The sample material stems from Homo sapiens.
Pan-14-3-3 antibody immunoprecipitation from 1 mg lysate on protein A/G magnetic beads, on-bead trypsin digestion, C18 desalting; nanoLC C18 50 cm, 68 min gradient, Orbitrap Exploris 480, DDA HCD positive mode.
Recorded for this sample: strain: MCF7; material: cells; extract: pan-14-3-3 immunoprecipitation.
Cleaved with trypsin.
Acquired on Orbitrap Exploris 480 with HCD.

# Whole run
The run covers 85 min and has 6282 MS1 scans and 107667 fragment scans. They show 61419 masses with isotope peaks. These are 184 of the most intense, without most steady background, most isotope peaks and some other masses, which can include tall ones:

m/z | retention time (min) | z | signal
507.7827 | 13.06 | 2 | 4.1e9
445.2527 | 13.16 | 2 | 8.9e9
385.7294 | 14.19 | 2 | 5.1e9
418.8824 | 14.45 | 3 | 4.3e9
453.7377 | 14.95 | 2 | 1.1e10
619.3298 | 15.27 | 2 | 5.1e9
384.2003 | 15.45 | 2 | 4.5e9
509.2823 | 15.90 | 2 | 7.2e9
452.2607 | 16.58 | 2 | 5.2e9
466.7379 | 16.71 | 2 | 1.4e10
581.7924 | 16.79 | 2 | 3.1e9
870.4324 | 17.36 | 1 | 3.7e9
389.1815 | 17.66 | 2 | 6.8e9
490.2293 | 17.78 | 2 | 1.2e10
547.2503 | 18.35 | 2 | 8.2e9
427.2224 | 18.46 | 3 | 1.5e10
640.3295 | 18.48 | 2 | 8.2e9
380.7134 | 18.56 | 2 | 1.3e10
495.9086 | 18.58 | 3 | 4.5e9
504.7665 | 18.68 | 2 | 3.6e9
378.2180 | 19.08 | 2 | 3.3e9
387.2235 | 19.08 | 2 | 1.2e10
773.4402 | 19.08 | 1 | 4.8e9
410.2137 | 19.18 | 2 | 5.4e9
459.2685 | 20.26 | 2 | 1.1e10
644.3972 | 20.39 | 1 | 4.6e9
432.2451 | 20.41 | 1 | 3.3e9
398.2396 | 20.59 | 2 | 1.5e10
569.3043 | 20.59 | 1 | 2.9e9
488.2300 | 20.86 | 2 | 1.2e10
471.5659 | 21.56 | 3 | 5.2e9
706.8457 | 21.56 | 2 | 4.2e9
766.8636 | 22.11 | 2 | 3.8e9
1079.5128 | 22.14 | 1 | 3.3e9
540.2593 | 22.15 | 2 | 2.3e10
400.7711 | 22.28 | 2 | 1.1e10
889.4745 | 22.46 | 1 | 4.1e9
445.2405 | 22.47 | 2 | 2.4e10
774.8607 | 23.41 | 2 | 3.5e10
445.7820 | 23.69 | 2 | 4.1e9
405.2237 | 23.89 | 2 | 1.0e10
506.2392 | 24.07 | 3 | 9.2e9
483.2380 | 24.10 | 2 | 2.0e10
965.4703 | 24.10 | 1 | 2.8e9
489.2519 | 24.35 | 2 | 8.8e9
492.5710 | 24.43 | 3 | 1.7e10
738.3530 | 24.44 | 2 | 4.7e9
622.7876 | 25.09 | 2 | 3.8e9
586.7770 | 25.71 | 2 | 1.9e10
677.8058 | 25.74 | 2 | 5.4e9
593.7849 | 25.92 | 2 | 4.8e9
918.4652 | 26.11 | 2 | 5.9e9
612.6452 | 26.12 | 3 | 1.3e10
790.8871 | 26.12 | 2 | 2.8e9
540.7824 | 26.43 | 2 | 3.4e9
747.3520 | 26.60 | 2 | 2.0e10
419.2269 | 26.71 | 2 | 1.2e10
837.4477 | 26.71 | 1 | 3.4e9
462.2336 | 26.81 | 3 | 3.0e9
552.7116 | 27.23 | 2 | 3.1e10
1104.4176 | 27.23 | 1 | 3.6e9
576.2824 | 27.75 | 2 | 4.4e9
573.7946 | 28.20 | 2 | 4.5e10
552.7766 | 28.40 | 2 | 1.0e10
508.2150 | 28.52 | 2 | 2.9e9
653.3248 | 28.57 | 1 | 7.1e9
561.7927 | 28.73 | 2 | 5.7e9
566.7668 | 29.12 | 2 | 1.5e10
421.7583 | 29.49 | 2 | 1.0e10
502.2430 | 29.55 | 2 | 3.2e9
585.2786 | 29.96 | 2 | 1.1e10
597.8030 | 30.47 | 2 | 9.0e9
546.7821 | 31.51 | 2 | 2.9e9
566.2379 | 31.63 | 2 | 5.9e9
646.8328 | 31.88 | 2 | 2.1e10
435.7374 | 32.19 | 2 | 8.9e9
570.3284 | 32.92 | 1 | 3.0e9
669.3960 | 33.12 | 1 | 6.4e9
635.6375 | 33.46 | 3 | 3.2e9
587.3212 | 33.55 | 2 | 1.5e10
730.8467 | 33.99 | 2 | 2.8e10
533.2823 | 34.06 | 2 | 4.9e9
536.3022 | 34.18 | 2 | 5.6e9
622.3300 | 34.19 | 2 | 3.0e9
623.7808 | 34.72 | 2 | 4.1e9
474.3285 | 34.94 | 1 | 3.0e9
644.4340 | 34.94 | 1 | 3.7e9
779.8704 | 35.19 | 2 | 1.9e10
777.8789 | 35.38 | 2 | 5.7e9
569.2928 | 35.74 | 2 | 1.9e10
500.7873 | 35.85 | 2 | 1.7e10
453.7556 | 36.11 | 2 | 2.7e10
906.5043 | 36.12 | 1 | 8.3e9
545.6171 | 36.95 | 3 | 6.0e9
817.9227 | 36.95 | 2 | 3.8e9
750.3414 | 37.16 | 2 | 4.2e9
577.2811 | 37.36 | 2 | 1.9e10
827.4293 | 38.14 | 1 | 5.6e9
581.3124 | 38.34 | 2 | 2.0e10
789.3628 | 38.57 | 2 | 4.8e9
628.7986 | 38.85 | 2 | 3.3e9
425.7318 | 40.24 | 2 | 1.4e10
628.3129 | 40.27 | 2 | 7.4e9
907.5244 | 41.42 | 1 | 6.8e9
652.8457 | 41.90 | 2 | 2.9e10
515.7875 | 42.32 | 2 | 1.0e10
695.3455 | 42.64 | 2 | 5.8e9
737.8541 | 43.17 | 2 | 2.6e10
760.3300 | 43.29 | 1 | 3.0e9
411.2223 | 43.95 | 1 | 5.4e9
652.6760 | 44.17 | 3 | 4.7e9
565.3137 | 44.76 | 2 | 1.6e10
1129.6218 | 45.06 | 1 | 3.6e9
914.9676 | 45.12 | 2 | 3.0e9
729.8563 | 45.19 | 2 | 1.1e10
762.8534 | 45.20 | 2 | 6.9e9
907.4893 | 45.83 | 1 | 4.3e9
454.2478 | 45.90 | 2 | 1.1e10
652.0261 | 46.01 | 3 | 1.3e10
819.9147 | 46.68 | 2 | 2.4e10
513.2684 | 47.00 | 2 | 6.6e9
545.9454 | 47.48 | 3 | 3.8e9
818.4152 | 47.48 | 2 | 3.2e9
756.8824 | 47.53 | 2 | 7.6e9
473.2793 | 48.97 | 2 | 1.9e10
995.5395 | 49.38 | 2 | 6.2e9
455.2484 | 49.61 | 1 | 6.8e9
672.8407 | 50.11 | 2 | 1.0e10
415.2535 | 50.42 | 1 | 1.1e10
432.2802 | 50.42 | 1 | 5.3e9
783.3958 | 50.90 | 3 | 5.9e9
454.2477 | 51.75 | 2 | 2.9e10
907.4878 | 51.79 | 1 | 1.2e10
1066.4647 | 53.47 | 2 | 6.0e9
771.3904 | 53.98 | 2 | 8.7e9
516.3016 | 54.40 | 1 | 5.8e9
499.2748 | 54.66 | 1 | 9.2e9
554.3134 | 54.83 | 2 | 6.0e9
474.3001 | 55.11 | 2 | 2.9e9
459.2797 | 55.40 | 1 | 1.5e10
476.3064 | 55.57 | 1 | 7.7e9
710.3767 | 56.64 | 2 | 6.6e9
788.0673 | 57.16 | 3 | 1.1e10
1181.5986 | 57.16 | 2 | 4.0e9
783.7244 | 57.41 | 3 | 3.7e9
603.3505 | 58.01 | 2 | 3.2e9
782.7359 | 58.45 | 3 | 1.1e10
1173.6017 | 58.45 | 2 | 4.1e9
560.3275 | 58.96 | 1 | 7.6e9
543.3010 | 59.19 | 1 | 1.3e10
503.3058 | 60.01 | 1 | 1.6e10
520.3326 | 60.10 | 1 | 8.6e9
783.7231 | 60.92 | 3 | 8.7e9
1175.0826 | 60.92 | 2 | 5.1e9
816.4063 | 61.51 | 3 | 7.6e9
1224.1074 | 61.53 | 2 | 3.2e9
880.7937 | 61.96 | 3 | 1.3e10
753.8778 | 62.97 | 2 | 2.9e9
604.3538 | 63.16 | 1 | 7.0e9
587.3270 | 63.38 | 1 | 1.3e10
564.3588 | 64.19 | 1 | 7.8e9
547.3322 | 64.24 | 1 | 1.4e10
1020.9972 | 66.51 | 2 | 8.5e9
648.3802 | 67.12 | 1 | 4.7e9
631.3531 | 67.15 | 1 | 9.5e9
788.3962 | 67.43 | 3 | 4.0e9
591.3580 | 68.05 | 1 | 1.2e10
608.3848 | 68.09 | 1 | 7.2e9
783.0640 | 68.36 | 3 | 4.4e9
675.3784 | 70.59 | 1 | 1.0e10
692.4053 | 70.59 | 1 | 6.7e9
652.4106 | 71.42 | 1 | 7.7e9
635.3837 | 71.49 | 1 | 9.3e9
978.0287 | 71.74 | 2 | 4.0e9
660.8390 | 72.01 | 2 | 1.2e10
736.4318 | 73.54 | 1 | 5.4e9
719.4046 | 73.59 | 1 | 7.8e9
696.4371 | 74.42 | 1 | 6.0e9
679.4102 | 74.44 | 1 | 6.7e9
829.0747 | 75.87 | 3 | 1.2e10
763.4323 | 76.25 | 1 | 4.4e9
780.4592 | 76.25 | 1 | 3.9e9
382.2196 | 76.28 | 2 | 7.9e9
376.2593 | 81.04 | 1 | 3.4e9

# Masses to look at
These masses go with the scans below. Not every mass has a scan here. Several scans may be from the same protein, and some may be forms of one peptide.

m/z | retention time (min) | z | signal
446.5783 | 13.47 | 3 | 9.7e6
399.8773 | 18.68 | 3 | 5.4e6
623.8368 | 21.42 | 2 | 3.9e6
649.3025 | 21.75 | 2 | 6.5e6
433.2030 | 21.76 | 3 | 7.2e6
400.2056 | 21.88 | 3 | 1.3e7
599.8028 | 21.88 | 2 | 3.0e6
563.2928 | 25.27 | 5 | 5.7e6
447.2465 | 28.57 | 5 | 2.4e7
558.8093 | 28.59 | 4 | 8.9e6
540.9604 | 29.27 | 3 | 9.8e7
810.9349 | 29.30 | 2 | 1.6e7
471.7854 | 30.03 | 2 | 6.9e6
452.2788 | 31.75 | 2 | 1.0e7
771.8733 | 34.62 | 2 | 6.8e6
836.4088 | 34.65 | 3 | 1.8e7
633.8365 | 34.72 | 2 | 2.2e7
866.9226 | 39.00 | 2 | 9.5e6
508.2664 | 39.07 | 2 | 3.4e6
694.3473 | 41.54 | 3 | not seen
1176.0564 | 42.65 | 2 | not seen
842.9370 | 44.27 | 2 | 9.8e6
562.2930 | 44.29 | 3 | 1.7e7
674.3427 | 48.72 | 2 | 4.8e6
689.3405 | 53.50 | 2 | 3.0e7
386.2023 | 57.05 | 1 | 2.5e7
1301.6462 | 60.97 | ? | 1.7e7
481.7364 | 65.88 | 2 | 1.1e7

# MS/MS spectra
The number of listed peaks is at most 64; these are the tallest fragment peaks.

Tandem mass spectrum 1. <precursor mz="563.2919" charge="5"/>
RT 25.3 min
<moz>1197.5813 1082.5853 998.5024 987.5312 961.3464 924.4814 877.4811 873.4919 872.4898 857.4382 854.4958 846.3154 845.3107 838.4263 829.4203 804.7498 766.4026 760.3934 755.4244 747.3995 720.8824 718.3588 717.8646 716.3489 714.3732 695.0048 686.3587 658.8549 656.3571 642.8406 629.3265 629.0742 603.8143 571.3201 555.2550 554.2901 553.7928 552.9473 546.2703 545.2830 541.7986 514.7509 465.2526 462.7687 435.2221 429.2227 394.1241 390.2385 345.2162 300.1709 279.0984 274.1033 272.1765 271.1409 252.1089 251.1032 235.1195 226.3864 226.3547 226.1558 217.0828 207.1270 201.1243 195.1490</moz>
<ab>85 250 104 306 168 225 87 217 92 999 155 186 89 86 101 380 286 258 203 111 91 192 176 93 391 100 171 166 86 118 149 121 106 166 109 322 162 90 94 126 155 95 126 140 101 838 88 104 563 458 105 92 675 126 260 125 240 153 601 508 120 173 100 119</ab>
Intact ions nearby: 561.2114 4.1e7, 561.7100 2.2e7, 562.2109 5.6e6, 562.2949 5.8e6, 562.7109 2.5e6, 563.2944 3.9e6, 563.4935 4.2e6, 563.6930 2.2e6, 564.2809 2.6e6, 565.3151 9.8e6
Candidate peptides:
- LWTN[Deamidated]GVGGHHSHVLPHPKPPVESSGGK, 70%
- anything else, 30%
From: Insulin receptor substrate 1 (IRS1, P35568), if the peptide is right
Labelled peaks:
internal GGH: 252.11
internal GVGG: 271.14
a2: 272.18
internal TN[Deamidated]G: 274.10
b2: 300.17
y9²⁺: 429.22
y5: 435.22
y11²⁺: 541.80
b5-H2O: 555.26
y13²⁺: 658.85
y21³⁺: 714.37
y22³⁺: 747.40
y8: 760.39
y23³⁺: 766.40
y24³⁺: 804.75
y25³⁺: 838.43
y9: 857.44
y11: 1082.59

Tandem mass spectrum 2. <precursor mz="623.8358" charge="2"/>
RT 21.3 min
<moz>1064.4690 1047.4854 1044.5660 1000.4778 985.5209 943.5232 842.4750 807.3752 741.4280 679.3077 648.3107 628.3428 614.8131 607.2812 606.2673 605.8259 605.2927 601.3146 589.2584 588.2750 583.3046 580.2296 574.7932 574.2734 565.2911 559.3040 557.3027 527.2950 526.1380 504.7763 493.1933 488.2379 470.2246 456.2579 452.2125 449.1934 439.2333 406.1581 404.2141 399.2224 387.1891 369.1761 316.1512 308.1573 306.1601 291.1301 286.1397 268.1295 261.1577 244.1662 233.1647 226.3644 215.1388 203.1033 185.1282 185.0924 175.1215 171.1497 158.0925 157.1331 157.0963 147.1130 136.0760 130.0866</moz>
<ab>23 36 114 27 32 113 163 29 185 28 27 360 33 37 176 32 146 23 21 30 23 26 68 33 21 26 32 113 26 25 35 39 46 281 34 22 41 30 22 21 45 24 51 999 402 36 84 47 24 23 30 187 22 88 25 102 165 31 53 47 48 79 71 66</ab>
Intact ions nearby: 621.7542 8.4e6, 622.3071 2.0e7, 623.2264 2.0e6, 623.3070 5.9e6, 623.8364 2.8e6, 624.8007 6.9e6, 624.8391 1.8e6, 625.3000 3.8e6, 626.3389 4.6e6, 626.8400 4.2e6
Candidate peptides:
- TTTTTITAPPSR, 99%
From: Stearoyl-CoA desaturase (SCD, O00767)
Labelled peaks:
y1-NH3: 158.09
y1: 175.12
b2-H2O: 185.09
b2: 203.10
internal TI: 215.14
b3-H2O: 286.14
y6-NH3²⁺: 306.16
b4-H2O: 387.19
y4-NH3: 439.23
y4: 456.26
b5-H2O: 488.24
y5: 527.30
b6-H2O: 601.31
y6: 628.34
y7: 741.43
y8: 842.48
y9: 943.52
b10: 985.52
y10: 1044.57

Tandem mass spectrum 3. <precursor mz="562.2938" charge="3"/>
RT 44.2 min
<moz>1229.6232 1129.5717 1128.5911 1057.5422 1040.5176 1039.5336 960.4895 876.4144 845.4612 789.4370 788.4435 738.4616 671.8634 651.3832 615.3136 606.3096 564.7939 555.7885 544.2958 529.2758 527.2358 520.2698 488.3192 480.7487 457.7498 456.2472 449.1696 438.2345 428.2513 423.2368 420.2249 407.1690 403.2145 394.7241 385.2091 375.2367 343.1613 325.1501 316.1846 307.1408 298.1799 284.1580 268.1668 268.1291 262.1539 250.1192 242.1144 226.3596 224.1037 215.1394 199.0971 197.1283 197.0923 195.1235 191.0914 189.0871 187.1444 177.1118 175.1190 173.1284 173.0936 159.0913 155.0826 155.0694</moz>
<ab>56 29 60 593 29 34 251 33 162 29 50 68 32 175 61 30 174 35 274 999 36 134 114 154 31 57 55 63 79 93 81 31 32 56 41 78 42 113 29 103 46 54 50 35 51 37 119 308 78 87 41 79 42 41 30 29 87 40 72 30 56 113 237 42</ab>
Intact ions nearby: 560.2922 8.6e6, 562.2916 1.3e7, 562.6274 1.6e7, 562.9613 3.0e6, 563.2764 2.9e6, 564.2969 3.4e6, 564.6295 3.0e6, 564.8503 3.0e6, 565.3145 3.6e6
Candidate peptides:
- GPSTLTAPN[Deamidated]GHYILSR, 99%
From: Insulin receptor substrate 1 (IRS1, P35568)
Labelled peaks:
b2: 155.08
internal TA: 173.09
y1: 175.12
internal TL-CO: 187.14
internal ST: 189.09
internal TL-H2O: 197.13
internal TL: 215.14
b3-H2O: 224.10
b3: 242.11
y2: 262.15
internal TLT: 316.18
b4-H2O: 325.15
b4: 343.16
y3: 375.24
y6²⁺: 394.72
internal PN[Deamidated]GH: 407.17
y7²⁺: 423.24
a5: 428.25
b5-H2O: 438.23
b5: 456.25
y8²⁺: 480.75
y4: 488.32
y9-H2O²⁺: 520.27
y9²⁺: 529.28
y10-H2O²⁺: 555.79
y10²⁺: 564.79
y11-H2O²⁺: 606.31
y11²⁺: 615.31
y5: 651.38
y12²⁺: 671.86
y6: 788.44
y7: 845.46
y8: 960.49
y9-H2O: 1039.53
y9-NH3: 1040.52
y9: 1057.54
y10: 1128.59
y11: 1229.62

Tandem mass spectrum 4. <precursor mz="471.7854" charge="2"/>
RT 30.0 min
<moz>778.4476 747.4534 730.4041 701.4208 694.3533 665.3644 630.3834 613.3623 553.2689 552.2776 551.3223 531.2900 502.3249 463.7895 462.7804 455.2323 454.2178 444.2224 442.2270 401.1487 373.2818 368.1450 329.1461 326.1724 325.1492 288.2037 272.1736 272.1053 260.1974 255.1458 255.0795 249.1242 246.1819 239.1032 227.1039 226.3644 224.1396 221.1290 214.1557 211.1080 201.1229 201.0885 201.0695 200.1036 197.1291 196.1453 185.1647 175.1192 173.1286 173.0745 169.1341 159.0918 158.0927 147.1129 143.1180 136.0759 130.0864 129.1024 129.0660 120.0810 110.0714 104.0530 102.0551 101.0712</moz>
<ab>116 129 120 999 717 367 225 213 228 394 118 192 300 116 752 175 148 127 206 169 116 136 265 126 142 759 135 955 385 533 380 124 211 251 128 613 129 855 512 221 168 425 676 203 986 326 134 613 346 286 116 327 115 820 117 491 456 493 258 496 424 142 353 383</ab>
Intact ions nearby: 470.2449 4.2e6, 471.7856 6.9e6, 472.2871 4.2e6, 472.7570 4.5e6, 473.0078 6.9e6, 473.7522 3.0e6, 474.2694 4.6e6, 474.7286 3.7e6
Candidate peptides:
- QIAQEIIK, 99%
From: Kinase suppressor of Ras 1 (KSR1, Q8IVT5)
Labelled peaks:
a1: 101.07
immonium E: 102.06
y1-H2O: 129.10
y1-NH3: 130.09
y1: 147.11
a2: 214.16
b2-H2O: 224.14
y2: 260.20
internal AQE: 329.15
y3: 373.28
internal IAQE: 442.23
precursor-H2O²⁺: 462.78
y4: 502.32
b5-H2O: 552.28
y5-NH3: 613.36
y5: 630.38
b6-H2O: 665.36
y6: 701.42
b7-H2O: 778.45

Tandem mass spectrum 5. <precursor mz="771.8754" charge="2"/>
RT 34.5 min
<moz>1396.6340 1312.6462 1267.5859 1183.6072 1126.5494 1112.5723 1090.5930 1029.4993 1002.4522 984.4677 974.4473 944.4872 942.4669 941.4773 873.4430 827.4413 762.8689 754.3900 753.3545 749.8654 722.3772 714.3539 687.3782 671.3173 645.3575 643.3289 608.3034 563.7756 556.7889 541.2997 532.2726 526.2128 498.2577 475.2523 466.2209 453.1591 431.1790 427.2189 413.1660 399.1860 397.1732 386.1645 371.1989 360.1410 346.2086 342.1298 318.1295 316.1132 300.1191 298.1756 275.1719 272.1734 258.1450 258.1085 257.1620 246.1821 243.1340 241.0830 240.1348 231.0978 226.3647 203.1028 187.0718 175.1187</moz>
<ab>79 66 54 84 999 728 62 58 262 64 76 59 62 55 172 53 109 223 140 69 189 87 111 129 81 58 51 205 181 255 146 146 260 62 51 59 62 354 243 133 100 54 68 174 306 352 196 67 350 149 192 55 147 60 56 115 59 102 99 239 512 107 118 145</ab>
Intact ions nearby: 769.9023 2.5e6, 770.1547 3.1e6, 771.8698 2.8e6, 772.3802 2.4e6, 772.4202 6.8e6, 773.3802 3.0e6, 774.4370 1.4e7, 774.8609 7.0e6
Candidate peptides:
- TESVPSDINNPVDR, 99%
From: Kinase suppressor of Ras 1 (KSR1, Q8IVT5)
Labelled peaks:
y1: 175.12
a2: 203.10
b2: 231.10
b3-H2O: 300.12
b3: 318.13
y3-H2O: 371.20
b4-H2O: 399.19
y10²⁺: 563.78
y6: 714.35
precursor-H2O²⁺: 762.87
y7: 827.44
y8: 942.47
y9: 1029.50
y10: 1126.55
y12: 1312.65

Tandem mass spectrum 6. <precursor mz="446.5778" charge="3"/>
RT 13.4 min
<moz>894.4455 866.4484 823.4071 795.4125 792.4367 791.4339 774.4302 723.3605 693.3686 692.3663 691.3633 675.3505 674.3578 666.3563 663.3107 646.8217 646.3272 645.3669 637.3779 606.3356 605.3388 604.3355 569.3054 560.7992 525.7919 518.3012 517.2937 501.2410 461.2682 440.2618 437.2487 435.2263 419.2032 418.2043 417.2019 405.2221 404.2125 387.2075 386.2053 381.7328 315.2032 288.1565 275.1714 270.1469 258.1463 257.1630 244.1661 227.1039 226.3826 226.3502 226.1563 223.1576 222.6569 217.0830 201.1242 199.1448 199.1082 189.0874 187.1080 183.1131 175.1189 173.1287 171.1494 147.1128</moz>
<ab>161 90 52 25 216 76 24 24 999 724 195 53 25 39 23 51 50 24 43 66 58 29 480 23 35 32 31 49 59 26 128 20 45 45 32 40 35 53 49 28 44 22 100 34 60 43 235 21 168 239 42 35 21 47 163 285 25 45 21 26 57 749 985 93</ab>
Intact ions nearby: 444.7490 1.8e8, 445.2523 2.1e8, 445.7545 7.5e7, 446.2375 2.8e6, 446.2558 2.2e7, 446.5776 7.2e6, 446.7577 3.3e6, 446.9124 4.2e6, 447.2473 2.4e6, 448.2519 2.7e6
Candidate peptides:
- SISEQRPPQAPK, 99%
From: NHS-like protein 3 (NHSL3, Q9P206)
Labelled peaks:
y1: 147.11
a2: 173.13
b2-H2O: 183.11
b2: 201.12
y2-H2O: 226.16
y2: 244.17
b3-H2O: 270.15
b3: 288.16
y3: 315.20
b4: 417.20
y8²⁺: 461.27
internal SEQR: 501.24
y9²⁺: 525.79
y10²⁺: 569.31

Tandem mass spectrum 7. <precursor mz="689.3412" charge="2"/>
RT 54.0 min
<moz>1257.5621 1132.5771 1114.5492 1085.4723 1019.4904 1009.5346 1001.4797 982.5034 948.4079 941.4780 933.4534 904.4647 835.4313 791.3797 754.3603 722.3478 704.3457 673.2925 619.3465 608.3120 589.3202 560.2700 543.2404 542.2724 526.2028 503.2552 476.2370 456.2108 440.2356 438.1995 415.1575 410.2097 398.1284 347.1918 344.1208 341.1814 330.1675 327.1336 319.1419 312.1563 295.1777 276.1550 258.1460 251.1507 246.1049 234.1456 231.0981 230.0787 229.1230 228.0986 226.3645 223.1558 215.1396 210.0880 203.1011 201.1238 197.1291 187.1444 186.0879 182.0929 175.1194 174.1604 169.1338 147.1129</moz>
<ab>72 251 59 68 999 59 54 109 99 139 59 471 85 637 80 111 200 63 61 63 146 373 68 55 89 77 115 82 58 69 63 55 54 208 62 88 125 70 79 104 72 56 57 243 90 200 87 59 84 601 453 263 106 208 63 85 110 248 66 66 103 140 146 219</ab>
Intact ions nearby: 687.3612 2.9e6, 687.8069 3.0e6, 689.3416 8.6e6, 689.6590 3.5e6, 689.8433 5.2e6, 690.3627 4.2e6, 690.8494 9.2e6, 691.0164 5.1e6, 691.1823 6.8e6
Candidate peptides:
- GSTLDLSDLEAEK, 99%
From: Stearoyl-CoA desaturase (SCD, O00767)
Labelled peaks:
y1: 147.11
internal TL-CO: 187.14
internal TL-H2O: 197.13
internal LS: 201.12
internal TL: 215.14
b3-H2O: 228.10
b3: 246.10
y2-H2O: 258.15
y2: 276.16
y3-NH3: 330.17
b4-H2O: 341.18
y3: 347.19
b5-H2O: 456.21
y4: 476.24
y5: 589.32
y11-H2O²⁺: 608.31
y6: 704.35
y7: 791.38
y8: 904.46
y9-H2O: 1001.48
y9: 1019.49
y10: 1132.58

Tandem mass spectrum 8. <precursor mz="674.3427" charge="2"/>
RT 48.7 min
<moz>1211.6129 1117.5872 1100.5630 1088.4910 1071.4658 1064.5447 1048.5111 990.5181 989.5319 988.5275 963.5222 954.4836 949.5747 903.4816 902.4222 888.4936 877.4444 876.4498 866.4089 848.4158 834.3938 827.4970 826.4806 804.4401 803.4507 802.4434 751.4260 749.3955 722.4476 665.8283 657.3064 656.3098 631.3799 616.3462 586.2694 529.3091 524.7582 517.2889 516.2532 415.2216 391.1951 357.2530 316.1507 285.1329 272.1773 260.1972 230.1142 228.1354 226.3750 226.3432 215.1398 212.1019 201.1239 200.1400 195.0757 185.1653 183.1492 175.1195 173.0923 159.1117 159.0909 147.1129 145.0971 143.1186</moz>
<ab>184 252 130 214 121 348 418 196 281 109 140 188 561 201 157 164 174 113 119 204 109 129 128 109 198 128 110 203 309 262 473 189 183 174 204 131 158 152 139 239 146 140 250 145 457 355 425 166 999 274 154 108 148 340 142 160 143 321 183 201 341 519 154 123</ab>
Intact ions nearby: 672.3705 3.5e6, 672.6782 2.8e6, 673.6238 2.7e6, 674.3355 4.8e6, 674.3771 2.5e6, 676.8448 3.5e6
Candidate peptides:
- WIC[Carbamidomethyl]HC[Carbamidomethyl]FLALK, 99%
From: Numb-like protein (NUMBL, Q9Y6R0)
Labelled peaks:
y1: 147.11
immonium W: 159.09
y2: 260.20
a2: 272.18
y8-NH3²⁺: 516.25
y8²⁺: 524.76
precursor-NH3²⁺: 665.83
y6: 751.43
y7: 888.49
y8: 1048.51
b8: 1088.49

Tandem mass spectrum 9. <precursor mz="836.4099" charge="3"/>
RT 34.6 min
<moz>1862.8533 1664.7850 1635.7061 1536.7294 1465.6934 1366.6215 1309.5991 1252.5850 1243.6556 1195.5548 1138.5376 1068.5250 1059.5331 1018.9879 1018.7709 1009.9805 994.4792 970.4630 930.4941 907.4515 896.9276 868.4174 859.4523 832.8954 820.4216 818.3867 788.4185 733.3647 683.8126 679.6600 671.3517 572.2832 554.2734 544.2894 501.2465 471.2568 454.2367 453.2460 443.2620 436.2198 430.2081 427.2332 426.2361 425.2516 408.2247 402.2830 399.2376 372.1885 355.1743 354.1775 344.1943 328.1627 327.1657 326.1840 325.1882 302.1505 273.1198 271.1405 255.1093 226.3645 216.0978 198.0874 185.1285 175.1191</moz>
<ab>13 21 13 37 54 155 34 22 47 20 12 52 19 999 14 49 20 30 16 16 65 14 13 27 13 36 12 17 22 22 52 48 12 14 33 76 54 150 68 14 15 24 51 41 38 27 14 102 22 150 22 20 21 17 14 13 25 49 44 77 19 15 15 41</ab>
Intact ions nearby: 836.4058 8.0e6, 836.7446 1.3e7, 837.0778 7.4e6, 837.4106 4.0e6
Candidate peptides:
- VGNTVPFGAGAAVGGGGGSSSSSEDVKR, 99%
From: Insulin receptor substrate 1 (IRS1, P35568)
Labelled peaks:
y1: 175.12
internal NT-H2O: 198.09
internal NT: 216.10
internal GNT-H2O: 255.11
b3: 271.14
internal GNT: 273.12
internal PFG: 302.15
a4: 344.19
b4-H2O: 354.18
b4: 372.19
y3: 402.28
internal PFGAG: 430.21
a5: 443.26
b5-H2O: 453.25
b5: 471.26
internal PFGAGA: 501.25
y15²⁺: 683.81
y7: 820.42
y19²⁺: 832.90
y20²⁺: 868.42
y21²⁺: 896.93
y8: 907.45
y22²⁺: 970.46
y9: 994.48
y23-H2O²⁺: 1009.98
y23²⁺: 1018.99
y24²⁺: 1068.53
y11: 1138.54
y12: 1195.55
y13: 1252.59
y14: 1309.60
y15: 1366.62
y16: 1465.69
y17: 1536.73
y19: 1664.79

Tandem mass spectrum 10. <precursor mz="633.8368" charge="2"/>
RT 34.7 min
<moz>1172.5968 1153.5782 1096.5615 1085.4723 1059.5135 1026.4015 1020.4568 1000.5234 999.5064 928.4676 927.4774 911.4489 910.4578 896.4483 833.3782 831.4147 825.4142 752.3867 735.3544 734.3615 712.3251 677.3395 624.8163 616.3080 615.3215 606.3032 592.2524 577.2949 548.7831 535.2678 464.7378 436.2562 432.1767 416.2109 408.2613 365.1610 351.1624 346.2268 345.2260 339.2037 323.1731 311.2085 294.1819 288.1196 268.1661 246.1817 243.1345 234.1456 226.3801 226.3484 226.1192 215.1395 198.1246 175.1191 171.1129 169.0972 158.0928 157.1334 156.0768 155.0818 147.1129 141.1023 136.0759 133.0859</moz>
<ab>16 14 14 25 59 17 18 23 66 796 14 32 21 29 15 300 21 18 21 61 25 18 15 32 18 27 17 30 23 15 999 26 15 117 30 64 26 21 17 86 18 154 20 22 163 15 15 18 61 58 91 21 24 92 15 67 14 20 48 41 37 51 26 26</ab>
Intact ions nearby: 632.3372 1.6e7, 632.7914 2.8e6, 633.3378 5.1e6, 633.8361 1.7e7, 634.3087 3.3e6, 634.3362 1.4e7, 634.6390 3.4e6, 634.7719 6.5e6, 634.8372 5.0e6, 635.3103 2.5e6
Candidate peptides:
- LGPAPPGAASIC[Carbamidomethyl]R, 99%
From: Insulin receptor substrate 1 (IRS1, P35568)
Labelled peaks:
internal PA-CO: 141.10
internal GP: 155.08
y1-NH3: 158.09
internal PA: 169.10
b2: 171.11
y1: 175.12
internal GPA: 226.12
b3: 268.17
a4: 311.21
internal GPAP: 323.17
b4: 339.20
a5: 408.26
y8²⁺: 416.21
b5: 436.26
y9²⁺: 464.74
y4: 535.27
y11²⁺: 548.78
y12²⁺: 577.29
y5: 606.30
y6: 677.34
y7: 734.36
y8: 831.41
y9-H2O: 910.46
y9-NH3: 911.45
y9: 928.47
y10: 999.51
y11: 1096.56
y12: 1153.58

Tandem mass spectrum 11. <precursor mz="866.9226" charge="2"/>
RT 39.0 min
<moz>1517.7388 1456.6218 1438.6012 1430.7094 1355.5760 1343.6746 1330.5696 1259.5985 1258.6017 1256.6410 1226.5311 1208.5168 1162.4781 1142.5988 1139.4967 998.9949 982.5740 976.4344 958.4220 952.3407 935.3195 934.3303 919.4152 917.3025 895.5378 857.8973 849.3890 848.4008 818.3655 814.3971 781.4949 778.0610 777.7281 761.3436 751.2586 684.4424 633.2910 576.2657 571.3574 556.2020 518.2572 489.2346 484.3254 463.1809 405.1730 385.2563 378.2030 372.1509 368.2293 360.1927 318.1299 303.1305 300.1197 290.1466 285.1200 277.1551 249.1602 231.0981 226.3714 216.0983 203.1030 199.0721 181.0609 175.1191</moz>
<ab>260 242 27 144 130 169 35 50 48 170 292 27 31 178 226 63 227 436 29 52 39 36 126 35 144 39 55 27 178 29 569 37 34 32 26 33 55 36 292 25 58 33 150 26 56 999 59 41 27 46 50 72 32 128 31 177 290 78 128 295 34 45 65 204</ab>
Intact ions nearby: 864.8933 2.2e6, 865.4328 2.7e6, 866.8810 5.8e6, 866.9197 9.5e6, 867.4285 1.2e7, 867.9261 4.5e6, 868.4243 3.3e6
Candidate peptides:
- SQSSSNC[Carbamidomethyl]SNPISVPLR, 99%
From: Insulin receptor substrate 1 (IRS1, P35568)
Labelled peaks:
y1: 175.12
b2-NH3: 199.07
b2: 216.10
b3-H2O: 285.12
b3: 303.13
y3-NH3: 368.23
b4-H2O: 372.15
y3: 385.26
y4: 484.33
y5: 571.36
y6: 684.44
y7: 781.49
y15-H2O²⁺: 814.40
y8: 895.54
b9-H2O: 934.33
b9-NH3: 935.32
b9: 952.34
y9: 982.57
y10: 1142.60
b11: 1162.48
y11: 1256.64
b13-H2O: 1330.57
y12: 1343.67
y13: 1430.71
y14: 1517.74
Looks chimeric with: YLTESYGTGQDIDDR/2 at m/z 866.88, with b2 277.16, y2 290.15, b3 378.20, y3 405.17, y4 518.26, y6 761.34, y7 818.37, y8 919.42, y9 976.43, y10 1139.50, y11 1226.53, y12 1355.58, y13 1456.62

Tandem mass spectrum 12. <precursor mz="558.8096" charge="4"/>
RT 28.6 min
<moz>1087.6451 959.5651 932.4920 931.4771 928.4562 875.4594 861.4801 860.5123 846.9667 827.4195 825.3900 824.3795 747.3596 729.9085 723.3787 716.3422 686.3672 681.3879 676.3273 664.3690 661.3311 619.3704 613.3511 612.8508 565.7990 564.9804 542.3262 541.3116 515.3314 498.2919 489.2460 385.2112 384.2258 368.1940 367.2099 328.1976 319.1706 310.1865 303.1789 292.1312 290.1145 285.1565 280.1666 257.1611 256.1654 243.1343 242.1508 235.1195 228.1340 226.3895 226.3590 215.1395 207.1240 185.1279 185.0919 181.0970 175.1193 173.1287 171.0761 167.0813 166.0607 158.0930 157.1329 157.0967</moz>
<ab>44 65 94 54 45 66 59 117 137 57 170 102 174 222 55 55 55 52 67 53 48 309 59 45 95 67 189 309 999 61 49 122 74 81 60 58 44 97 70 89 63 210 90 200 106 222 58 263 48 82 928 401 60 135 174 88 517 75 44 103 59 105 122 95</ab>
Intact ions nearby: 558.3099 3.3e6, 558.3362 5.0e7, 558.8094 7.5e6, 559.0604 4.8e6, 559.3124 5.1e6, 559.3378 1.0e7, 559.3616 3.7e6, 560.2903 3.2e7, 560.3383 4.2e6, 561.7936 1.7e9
Candidate peptides:
- LEPSLPHPHHQVLQPHLPR, 99%
From: Insulin receptor substrate 1 (IRS1, P35568)
Labelled peaks:
y1-NH3: 158.09
y1: 175.12
y5³⁺: 207.12
a2: 215.14
b2: 243.13
y5²⁺: 310.19
y14³⁺: 564.98
y10²⁺: 612.85
y10²⁺ M+1: 613.35
y5: 619.37
y11²⁺: 681.39
y12²⁺: 729.91
y14²⁺: 846.97
y7: 860.51
y8: 959.57
y9: 1087.65

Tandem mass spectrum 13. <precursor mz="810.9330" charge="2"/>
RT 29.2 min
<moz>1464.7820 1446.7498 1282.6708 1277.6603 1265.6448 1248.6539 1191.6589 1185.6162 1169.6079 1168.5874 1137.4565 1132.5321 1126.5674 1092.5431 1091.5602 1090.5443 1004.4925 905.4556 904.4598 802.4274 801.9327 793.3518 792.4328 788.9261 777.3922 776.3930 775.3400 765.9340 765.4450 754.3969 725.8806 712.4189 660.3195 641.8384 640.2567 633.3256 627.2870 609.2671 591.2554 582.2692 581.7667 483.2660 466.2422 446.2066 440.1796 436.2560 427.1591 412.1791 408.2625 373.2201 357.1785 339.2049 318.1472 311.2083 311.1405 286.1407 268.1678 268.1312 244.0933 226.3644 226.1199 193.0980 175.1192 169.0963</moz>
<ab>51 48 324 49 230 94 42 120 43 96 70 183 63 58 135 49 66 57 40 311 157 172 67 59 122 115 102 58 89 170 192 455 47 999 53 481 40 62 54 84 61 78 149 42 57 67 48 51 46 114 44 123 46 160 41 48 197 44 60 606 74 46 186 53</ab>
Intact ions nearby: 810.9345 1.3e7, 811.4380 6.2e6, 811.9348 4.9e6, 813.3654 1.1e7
Compared with scan 10, this peptide measures about 354.19 Da heavier. The peaks in common include scan 10's b3, b4, b5 and y1. Shifted by that mass, divided by the ion's charge: scan 10's y8 to 1185.62 (y11 here), y9 to 1282.67 (y12 here), y9²⁺ to 641.84 (y12²⁺ here), y11²⁺ to 725.88 (y14²⁺ here), y12²⁺ to 754.40 (y15²⁺ here).
Candidate peptides:
- LGPAPPGAASIC[Carbamidomethyl]RPTR, 99%
From: Insulin receptor substrate 1 (IRS1, P35568)
Labelled peaks:
internal PA: 169.10
y1: 175.12
internal GPA: 226.12
b3: 268.17
a4: 311.21
b4: 339.20
y3: 373.22
a5: 408.26
b5: 436.26
y12-NH3²⁺: 633.33
y12²⁺: 641.84
y14²⁺: 725.88
y15²⁺: 754.40
precursor-H2O²⁺: 801.93
y6: 802.43
b12: 1092.54
y11-NH3: 1168.59
y11: 1185.62
b13: 1248.65
y12-NH3: 1265.64
y12: 1282.67
b15: 1446.75

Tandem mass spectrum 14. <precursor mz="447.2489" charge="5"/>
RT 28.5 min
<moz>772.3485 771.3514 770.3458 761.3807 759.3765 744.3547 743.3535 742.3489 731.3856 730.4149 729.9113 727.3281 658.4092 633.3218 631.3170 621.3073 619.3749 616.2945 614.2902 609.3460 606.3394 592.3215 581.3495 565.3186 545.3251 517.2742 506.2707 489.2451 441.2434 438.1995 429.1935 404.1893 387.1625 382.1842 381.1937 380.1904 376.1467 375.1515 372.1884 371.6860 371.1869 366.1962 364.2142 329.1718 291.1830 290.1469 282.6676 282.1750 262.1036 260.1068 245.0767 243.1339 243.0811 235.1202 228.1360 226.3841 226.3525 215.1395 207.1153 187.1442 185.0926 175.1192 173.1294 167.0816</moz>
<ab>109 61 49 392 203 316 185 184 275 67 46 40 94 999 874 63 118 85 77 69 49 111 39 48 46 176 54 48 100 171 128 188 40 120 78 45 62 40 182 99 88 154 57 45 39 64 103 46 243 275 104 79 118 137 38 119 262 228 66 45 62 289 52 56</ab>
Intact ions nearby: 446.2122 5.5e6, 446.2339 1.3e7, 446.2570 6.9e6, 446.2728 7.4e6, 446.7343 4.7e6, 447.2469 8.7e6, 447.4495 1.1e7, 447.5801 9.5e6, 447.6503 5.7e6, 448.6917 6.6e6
The same neutral mass as scan 12, at another charge and at about the same time. Recurring here: that scan's b2, y1, y5 and y12²⁺.
Candidate peptides:
- LEPSLPHPHHQVLQPHLPR, 60%
- anything else, 40%
From: Insulin receptor substrate 1 (IRS1, P35568), if the peptide is right
Labelled peaks:
y1: 175.12
a2: 215.14
b2: 243.13
y5: 619.37
y12²⁺: 729.91
y12²⁺ M+1: 730.41

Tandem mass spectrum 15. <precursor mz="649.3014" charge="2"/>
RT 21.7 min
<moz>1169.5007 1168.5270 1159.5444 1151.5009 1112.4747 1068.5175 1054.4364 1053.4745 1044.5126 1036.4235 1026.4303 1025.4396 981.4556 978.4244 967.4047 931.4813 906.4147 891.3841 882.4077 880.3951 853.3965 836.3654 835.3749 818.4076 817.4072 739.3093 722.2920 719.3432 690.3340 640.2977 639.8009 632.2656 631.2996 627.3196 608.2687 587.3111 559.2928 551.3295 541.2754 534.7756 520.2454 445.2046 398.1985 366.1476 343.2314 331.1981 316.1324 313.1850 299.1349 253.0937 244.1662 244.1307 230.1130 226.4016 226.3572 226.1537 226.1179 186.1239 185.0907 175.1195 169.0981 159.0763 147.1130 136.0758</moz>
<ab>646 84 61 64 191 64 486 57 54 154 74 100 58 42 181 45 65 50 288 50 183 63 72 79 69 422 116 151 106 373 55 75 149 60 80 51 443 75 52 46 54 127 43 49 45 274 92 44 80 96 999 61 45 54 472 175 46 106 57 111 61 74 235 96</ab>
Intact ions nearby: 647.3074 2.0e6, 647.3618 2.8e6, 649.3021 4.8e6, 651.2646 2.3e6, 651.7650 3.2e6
Candidate peptides:
- KGSGDYMPMSPK, 99%
From: Insulin receptor substrate 1 (IRS1, P35568)
Labelled peaks:
immonium Y: 136.08
y1: 147.11
b2-NH3: 169.10
internal SP: 185.09
b2: 186.12
y2-H2O: 226.15
y2: 244.17
y3-H2O: 313.19
internal PMS: 316.13
y3: 331.20
b5: 445.20
y5: 559.29
b6: 608.27
precursor-H2O²⁺: 640.30
y6: 690.33
b7: 739.31
b8: 836.37
y7: 853.40
b9: 967.40
y9: 1025.44
b10-H2O: 1036.42
b10: 1054.44
y10: 1112.47
y11: 1169.50

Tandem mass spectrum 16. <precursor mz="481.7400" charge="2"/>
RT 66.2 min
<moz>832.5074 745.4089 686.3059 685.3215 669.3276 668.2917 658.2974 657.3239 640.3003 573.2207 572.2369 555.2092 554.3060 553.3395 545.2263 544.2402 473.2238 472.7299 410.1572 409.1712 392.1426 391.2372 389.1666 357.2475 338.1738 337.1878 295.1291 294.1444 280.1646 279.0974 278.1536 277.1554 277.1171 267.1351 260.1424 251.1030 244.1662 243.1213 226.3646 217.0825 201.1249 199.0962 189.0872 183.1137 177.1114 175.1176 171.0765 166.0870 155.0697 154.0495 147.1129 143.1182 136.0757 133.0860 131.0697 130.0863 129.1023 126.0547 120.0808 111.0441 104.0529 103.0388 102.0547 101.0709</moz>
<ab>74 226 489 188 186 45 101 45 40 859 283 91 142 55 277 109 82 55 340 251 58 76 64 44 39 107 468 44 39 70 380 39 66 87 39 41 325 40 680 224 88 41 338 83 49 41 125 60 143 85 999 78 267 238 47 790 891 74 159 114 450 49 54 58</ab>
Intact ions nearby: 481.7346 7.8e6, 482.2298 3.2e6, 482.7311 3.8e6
Candidate peptides:
- VPPPYDM[Oxidation]K, 50%
- VPPP[Oxidation]YDMK, 15%
- VP[Oxidation]PPYDMK, 10%
- VPP[Oxidation]PYDMK, 10%
- anything else, 15%
Too few site-determining ions to place the modification firmly.
From: E3 ubiquitin-protein ligase RBBP6 (RBBP6, Q7Z6E9)
Labelled peaks, taking the likeliest candidate:
immonium M: 104.05
y1-H2O: 129.10
y1-NH3: 130.09
immonium Y: 136.08
y1: 147.11
y2-NH3: 277.12
y2: 294.14
b4: 391.24
y3-NH3: 392.14
y3: 409.17
precursor-H2O²⁺: 472.73
precursor-NH3²⁺: 473.22
b5: 554.31
y4-NH3: 555.21
y4: 572.24
b6: 669.33

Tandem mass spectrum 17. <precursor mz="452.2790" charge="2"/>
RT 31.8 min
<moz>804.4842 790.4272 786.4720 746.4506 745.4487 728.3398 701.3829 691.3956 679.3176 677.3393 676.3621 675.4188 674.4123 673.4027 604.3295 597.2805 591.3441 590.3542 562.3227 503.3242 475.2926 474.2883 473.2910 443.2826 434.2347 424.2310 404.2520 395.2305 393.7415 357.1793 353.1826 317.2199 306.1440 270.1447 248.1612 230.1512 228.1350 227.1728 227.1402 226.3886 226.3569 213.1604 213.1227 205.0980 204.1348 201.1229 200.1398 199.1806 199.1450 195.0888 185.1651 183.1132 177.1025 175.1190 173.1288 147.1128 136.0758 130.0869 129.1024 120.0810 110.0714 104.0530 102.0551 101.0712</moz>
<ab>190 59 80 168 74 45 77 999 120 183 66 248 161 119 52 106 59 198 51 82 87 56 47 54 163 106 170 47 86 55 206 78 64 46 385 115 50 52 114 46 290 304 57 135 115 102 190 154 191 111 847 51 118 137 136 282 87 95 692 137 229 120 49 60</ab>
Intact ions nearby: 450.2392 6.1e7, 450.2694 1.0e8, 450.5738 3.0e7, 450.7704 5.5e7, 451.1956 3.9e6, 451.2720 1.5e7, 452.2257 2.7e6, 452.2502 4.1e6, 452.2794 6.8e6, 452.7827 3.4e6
Candidate peptides:
- VLTSVSLGK, 99%
From: Kinase suppressor of Ras 1 (KSR1, Q8IVT5)
Labelled peaks:
y1-H2O: 129.10
y1-NH3: 130.09
y1: 147.11
a2: 185.17
y2: 204.13
b2: 213.16
y3: 317.22
y8-H2O²⁺: 393.74
y4: 404.25
y5: 503.32
y6: 590.35
y7: 691.40
y8-H2O: 786.47
y8: 804.48

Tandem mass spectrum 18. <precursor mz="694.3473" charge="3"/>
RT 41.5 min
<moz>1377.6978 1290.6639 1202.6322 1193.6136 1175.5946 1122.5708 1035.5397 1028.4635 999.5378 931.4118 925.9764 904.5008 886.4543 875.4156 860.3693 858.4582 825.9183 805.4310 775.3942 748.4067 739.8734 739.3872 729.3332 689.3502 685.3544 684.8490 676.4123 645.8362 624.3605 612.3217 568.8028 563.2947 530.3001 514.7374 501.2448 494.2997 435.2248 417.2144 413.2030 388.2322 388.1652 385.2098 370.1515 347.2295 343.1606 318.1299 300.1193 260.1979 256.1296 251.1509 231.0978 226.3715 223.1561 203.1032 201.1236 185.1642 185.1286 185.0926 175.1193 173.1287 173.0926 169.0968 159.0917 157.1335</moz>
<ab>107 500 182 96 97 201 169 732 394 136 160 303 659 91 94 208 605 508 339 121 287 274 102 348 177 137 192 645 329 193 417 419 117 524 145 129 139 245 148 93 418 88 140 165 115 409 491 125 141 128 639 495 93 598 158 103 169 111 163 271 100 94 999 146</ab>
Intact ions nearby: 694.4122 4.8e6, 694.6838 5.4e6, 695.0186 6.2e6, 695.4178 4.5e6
Candidate peptides:
- TESITATSPASMVGGKPGSFR, 99%
From: Insulin receptor substrate 1 (IRS1, P35568)
Labelled peaks:
internal PA: 169.10
internal TA: 173.09
internal SI-CO: 173.13
y1: 175.12
internal SP: 185.09
internal SI: 201.12
a2: 203.10
b2: 231.10
internal SPA: 256.13
b3-H2O: 300.12
b3: 318.13
internal SPAS: 343.16
b4-H2O: 413.20
y5: 563.29
y13²⁺: 645.84
y14²⁺: 689.35
y15²⁺: 739.87
y7: 748.41
y16²⁺: 775.39
y8: 805.43
y17²⁺: 825.92
y9: 904.50
y19²⁺: 925.98
y10: 1035.54
y11: 1122.57
y12-H2O: 1175.59
y12: 1193.61
y13: 1290.66
y14: 1377.70

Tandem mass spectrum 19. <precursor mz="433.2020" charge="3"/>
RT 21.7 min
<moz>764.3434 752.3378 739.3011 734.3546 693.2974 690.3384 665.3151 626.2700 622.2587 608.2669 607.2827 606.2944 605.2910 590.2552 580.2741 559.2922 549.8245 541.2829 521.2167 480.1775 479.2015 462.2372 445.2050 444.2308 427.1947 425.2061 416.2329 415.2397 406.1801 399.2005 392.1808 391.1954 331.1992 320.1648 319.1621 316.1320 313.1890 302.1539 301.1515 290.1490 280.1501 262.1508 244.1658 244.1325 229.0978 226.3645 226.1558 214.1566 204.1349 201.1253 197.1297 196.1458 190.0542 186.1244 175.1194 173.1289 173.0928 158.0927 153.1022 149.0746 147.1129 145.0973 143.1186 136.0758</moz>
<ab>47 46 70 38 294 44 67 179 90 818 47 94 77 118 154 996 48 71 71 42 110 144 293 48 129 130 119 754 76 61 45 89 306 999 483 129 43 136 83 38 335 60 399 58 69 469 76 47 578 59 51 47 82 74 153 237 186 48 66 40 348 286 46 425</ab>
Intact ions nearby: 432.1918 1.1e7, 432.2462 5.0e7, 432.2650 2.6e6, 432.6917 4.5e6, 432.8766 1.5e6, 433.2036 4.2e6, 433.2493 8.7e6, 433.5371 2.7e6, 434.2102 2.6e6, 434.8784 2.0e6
The same neutral mass as scan 15, in a different charge state and at about the same time. Recurring here: that scan's b5, b6, b7, y1, y2, y3, y5 and y6.
Candidate peptides:
- KGSGDYMPMSPK, 99%
From: Insulin receptor substrate 1 (IRS1, P35568)
Labelled peaks:
immonium Y: 136.08
y1: 147.11
b2: 186.12
y2-H2O: 226.16
y2: 244.17
y5²⁺: 280.15
y3-H2O: 313.19
internal PMS: 316.13
y3: 331.20
y7²⁺: 427.19
y4-H2O: 444.23
b5: 445.21
y4: 462.24
y5-H2O: 541.28
y5: 559.29
a6: 580.27
b6-H2O: 590.26
b6: 608.27
y6: 690.34
b7: 739.30

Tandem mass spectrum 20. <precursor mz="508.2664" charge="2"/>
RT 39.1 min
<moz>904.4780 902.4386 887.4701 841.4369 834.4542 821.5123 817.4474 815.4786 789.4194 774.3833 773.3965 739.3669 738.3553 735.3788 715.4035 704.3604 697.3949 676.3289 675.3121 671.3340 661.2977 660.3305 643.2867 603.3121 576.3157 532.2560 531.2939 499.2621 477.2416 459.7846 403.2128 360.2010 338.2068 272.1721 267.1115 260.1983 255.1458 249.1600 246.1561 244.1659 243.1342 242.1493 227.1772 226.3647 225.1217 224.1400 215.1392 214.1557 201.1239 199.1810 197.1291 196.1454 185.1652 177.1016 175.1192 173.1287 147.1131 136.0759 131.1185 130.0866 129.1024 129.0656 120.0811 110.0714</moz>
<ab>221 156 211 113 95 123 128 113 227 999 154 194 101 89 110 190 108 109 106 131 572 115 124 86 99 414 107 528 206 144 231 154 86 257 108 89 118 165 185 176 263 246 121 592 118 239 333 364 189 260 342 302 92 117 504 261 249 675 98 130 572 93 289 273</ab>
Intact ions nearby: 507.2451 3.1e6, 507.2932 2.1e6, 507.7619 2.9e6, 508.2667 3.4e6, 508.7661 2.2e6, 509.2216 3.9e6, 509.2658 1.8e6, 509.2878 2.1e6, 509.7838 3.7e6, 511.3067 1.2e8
Candidate peptides:
- QLLEEMPR, 99%
From: Bridging integrator 3 (BIN3, Q9NQY0)
Labelled peaks:
y1: 175.12
a2: 214.16
b2-H2O: 224.14
b2-NH3: 225.12
b2: 242.15
y2-NH3: 255.15
y2: 272.17
b3-NH3: 338.21
y3: 403.21
precursor-H2O²⁺: 499.26
y4: 532.26
y5-H2O: 643.29
y5: 661.30
y6: 774.38
y7: 887.47

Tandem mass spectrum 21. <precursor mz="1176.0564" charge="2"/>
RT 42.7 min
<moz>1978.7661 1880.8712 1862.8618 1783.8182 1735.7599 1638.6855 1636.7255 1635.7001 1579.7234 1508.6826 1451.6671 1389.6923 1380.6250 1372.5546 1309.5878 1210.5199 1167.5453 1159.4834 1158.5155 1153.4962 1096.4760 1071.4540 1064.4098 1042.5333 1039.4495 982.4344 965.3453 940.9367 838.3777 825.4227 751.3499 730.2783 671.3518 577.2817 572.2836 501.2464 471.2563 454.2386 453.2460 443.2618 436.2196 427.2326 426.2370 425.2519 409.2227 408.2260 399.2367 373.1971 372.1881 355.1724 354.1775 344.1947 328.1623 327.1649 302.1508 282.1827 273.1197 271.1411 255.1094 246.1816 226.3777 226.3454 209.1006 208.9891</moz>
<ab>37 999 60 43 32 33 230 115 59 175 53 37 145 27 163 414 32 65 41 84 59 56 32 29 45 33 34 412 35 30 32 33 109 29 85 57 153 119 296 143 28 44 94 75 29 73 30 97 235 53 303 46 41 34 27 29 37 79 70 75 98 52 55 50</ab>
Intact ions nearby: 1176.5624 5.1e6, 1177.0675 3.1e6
Against scan 9, the neutral mass is about 156.11 Da lighter. The peaks in common include that scan's b3, b4 and b5. Shifted by that mass: scan 9's y8 to 751.35 (y7 here), y9 to 838.38 (y8 here), y11 to 982.43 (y10 here), y12 to 1039.45 (y11 here), y13 to 1096.48 (y12 here).
Candidate peptides:
- VGNTVPFGAGAAVGGGGGSSSSSEDVK, 99%
From: Insulin receptor substrate 1 (IRS1, P35568)
Labelled peaks:
y2: 246.18
internal GNT-H2O: 255.11
b3: 271.14
internal GNT: 273.12
internal PFG: 302.15
a4: 344.19
b4-H2O: 354.18
b4: 372.19
a5: 443.26
b5-H2O: 453.25
b5: 471.26
internal PFGAGA: 501.25
y5: 577.28
y7: 751.35
b9-H2O: 825.42
y8: 838.38
y22²⁺: 940.94
y10: 982.43
y11: 1039.45
b12: 1042.53
y12: 1096.48
y13: 1153.50
precursor-NH3²⁺: 1167.55
y14: 1210.52
y15: 1309.59
y16: 1380.63
y17: 1451.67
y18: 1508.68
y19: 1579.72
y21: 1783.82
y22-H2O: 1862.86
y22: 1880.87

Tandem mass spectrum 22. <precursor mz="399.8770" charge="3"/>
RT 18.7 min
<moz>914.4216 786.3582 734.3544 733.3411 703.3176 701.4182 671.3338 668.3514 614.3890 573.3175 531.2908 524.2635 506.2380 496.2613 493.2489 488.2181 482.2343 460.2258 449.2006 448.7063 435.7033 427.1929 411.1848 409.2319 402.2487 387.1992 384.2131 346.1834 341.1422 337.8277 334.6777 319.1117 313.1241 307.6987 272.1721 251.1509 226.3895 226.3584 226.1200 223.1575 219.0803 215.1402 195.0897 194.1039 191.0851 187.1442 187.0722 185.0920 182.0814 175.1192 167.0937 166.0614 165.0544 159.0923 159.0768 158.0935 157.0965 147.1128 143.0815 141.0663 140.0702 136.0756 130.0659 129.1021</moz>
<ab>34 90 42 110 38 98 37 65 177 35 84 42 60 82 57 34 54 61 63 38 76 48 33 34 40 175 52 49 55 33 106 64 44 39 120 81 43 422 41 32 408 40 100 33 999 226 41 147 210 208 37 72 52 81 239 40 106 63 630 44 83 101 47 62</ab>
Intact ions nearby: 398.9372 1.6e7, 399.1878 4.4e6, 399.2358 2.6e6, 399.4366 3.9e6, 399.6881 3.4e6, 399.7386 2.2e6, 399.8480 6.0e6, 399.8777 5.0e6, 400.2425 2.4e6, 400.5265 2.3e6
Candidate peptides:
- TIIHC[Carbamidomethyl]LNGGGR, 90%
From: Receptor-type tyrosine-protein phosphatase kappa (PTPRK, Q15262)
Labelled peaks:
y1-NH3: 158.09
y1: 175.12
a2: 187.14
b2: 215.14
y4: 346.18
y8-NH3²⁺: 427.19
y8²⁺: 435.70
y5: 460.23
y7: 733.34

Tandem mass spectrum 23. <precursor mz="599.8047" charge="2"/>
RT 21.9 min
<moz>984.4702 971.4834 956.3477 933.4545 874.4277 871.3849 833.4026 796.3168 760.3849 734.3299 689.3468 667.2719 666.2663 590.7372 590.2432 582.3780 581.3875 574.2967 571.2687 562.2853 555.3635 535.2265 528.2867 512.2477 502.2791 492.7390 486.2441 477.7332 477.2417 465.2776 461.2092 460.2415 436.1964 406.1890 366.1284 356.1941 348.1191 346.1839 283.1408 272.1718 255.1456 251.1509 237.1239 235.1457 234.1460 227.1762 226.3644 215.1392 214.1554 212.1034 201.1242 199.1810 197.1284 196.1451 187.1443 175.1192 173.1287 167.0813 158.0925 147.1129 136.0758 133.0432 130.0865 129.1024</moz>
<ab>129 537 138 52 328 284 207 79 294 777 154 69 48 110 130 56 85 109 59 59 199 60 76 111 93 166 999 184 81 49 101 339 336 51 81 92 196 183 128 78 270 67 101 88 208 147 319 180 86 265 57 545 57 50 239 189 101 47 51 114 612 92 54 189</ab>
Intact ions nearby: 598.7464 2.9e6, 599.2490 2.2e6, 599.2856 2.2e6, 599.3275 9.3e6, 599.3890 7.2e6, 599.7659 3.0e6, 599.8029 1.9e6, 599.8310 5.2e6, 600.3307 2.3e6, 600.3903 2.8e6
Compared with scan 22, this peptide measures about 0.99 Da heavier. Shared peaks include that scan's b2, y1 and y4. Shifted by that mass, divided by the ion's charge: that scan's y5 to 461.21, y7 to 734.33, y8²⁺ to 436.20.
Candidate peptides:
- TIIHC[Carbamidomethyl]LN[Deamidated]GGGR, 99%
From: Receptor-type tyrosine-protein phosphatase kappa (PTPRK, Q15262)
Labelled peaks:
immonium C(cam): 133.04
y1-NH3: 158.09
y1: 175.12
a2: 187.14
b2-H2O: 197.13
b2: 215.14
y4: 346.18
y8²⁺: 436.20
y5: 461.21
b4: 465.28
y9²⁺: 492.74
y6: 574.30
y7: 734.33
y8: 871.38
y9: 984.47

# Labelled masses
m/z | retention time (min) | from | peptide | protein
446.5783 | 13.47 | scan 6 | SISEQRPPQAPK | NHSL3
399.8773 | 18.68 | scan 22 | TIIHC[Carbamidomethyl]LNGGGR | PTPRK
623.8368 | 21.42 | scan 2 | TTTTTITAPPSR | SCD
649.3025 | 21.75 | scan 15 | KGSGDYMPMSPK | IRS1
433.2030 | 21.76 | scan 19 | KGSGDYMPMSPK | IRS1
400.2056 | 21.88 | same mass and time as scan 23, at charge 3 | TIIHC[Carbamidomethyl]LN[Deamidated]GGGR | PTPRK
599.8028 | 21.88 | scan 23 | TIIHC[Carbamidomethyl]LN[Deamidated]GGGR | PTPRK
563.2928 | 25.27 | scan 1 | LWTN[Deamidated]GVGGHHSHVLPHPKPPVESSGGK (uncertain) | IRS1, if the peptide is right
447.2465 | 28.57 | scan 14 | LEPSLPHPHHQVLQPHLPR (uncertain) | IRS1, if the peptide is right
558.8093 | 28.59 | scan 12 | LEPSLPHPHHQVLQPHLPR | IRS1
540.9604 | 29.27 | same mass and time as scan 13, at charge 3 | LGPAPPGAASIC[Carbamidomethyl]RPTR | IRS1
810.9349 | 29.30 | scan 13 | LGPAPPGAASIC[Carbamidomethyl]RPTR | IRS1
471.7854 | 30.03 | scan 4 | QIAQEIIK | KSR1
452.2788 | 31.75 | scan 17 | VLTSVSLGK | KSR1
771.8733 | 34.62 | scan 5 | TESVPSDINNPVDR | KSR1
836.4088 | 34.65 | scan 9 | VGNTVPFGAGAAVGGGGGSSSSSEDVKR | IRS1
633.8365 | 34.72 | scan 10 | LGPAPPGAASIC[Carbamidomethyl]R | IRS1
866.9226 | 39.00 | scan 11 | SQSSSNC[Carbamidomethyl]SNPISVPLR | IRS1
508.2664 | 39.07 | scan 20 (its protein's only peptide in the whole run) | QLLEEMPR | BIN3 (rests on one peptide)
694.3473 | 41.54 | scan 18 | TESITATSPASMVGGKPGSFR | IRS1
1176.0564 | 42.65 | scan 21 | VGNTVPFGAGAAVGGGGGSSSSSEDVK | IRS1
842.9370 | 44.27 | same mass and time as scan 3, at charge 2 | GPSTLTAPN[Deamidated]GHYILSR | IRS1
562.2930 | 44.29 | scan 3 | GPSTLTAPN[Deamidated]GHYILSR | IRS1
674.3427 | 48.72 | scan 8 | WIC[Carbamidomethyl]HC[Carbamidomethyl]FLALK | NUMBL
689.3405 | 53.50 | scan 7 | GSTLDLSDLEAEK | SCD
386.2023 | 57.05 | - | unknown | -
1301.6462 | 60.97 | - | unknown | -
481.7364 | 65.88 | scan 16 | VPPPYDM[Oxidation]K (site uncertain) | RBBP6

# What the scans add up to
- Scans 2 and 7: 2 peptides of Stearoyl-CoA desaturase (SCD, O00767). These scans cover residues 15-26 and 197-209 of its 359 residues.
- Scans 3, 9, 10, 11, 12, 13, 15, 18, 19 and 21: 9 peptides of Insulin receptor substrate 1 (IRS1, P35568). These scans cover residues 270-285, 305-325, 472-487, 627-638, 825-843, 965-980 and 1113-1140 of its 1242 residues. Scans 1 and 14 may belong here too.
- Scans 4, 5 and 17: 3 peptides of Kinase suppressor of Ras 1 (KSR1, Q8IVT5). These scans cover residues 404-417, 712-719 and 842-850 of its 923 residues.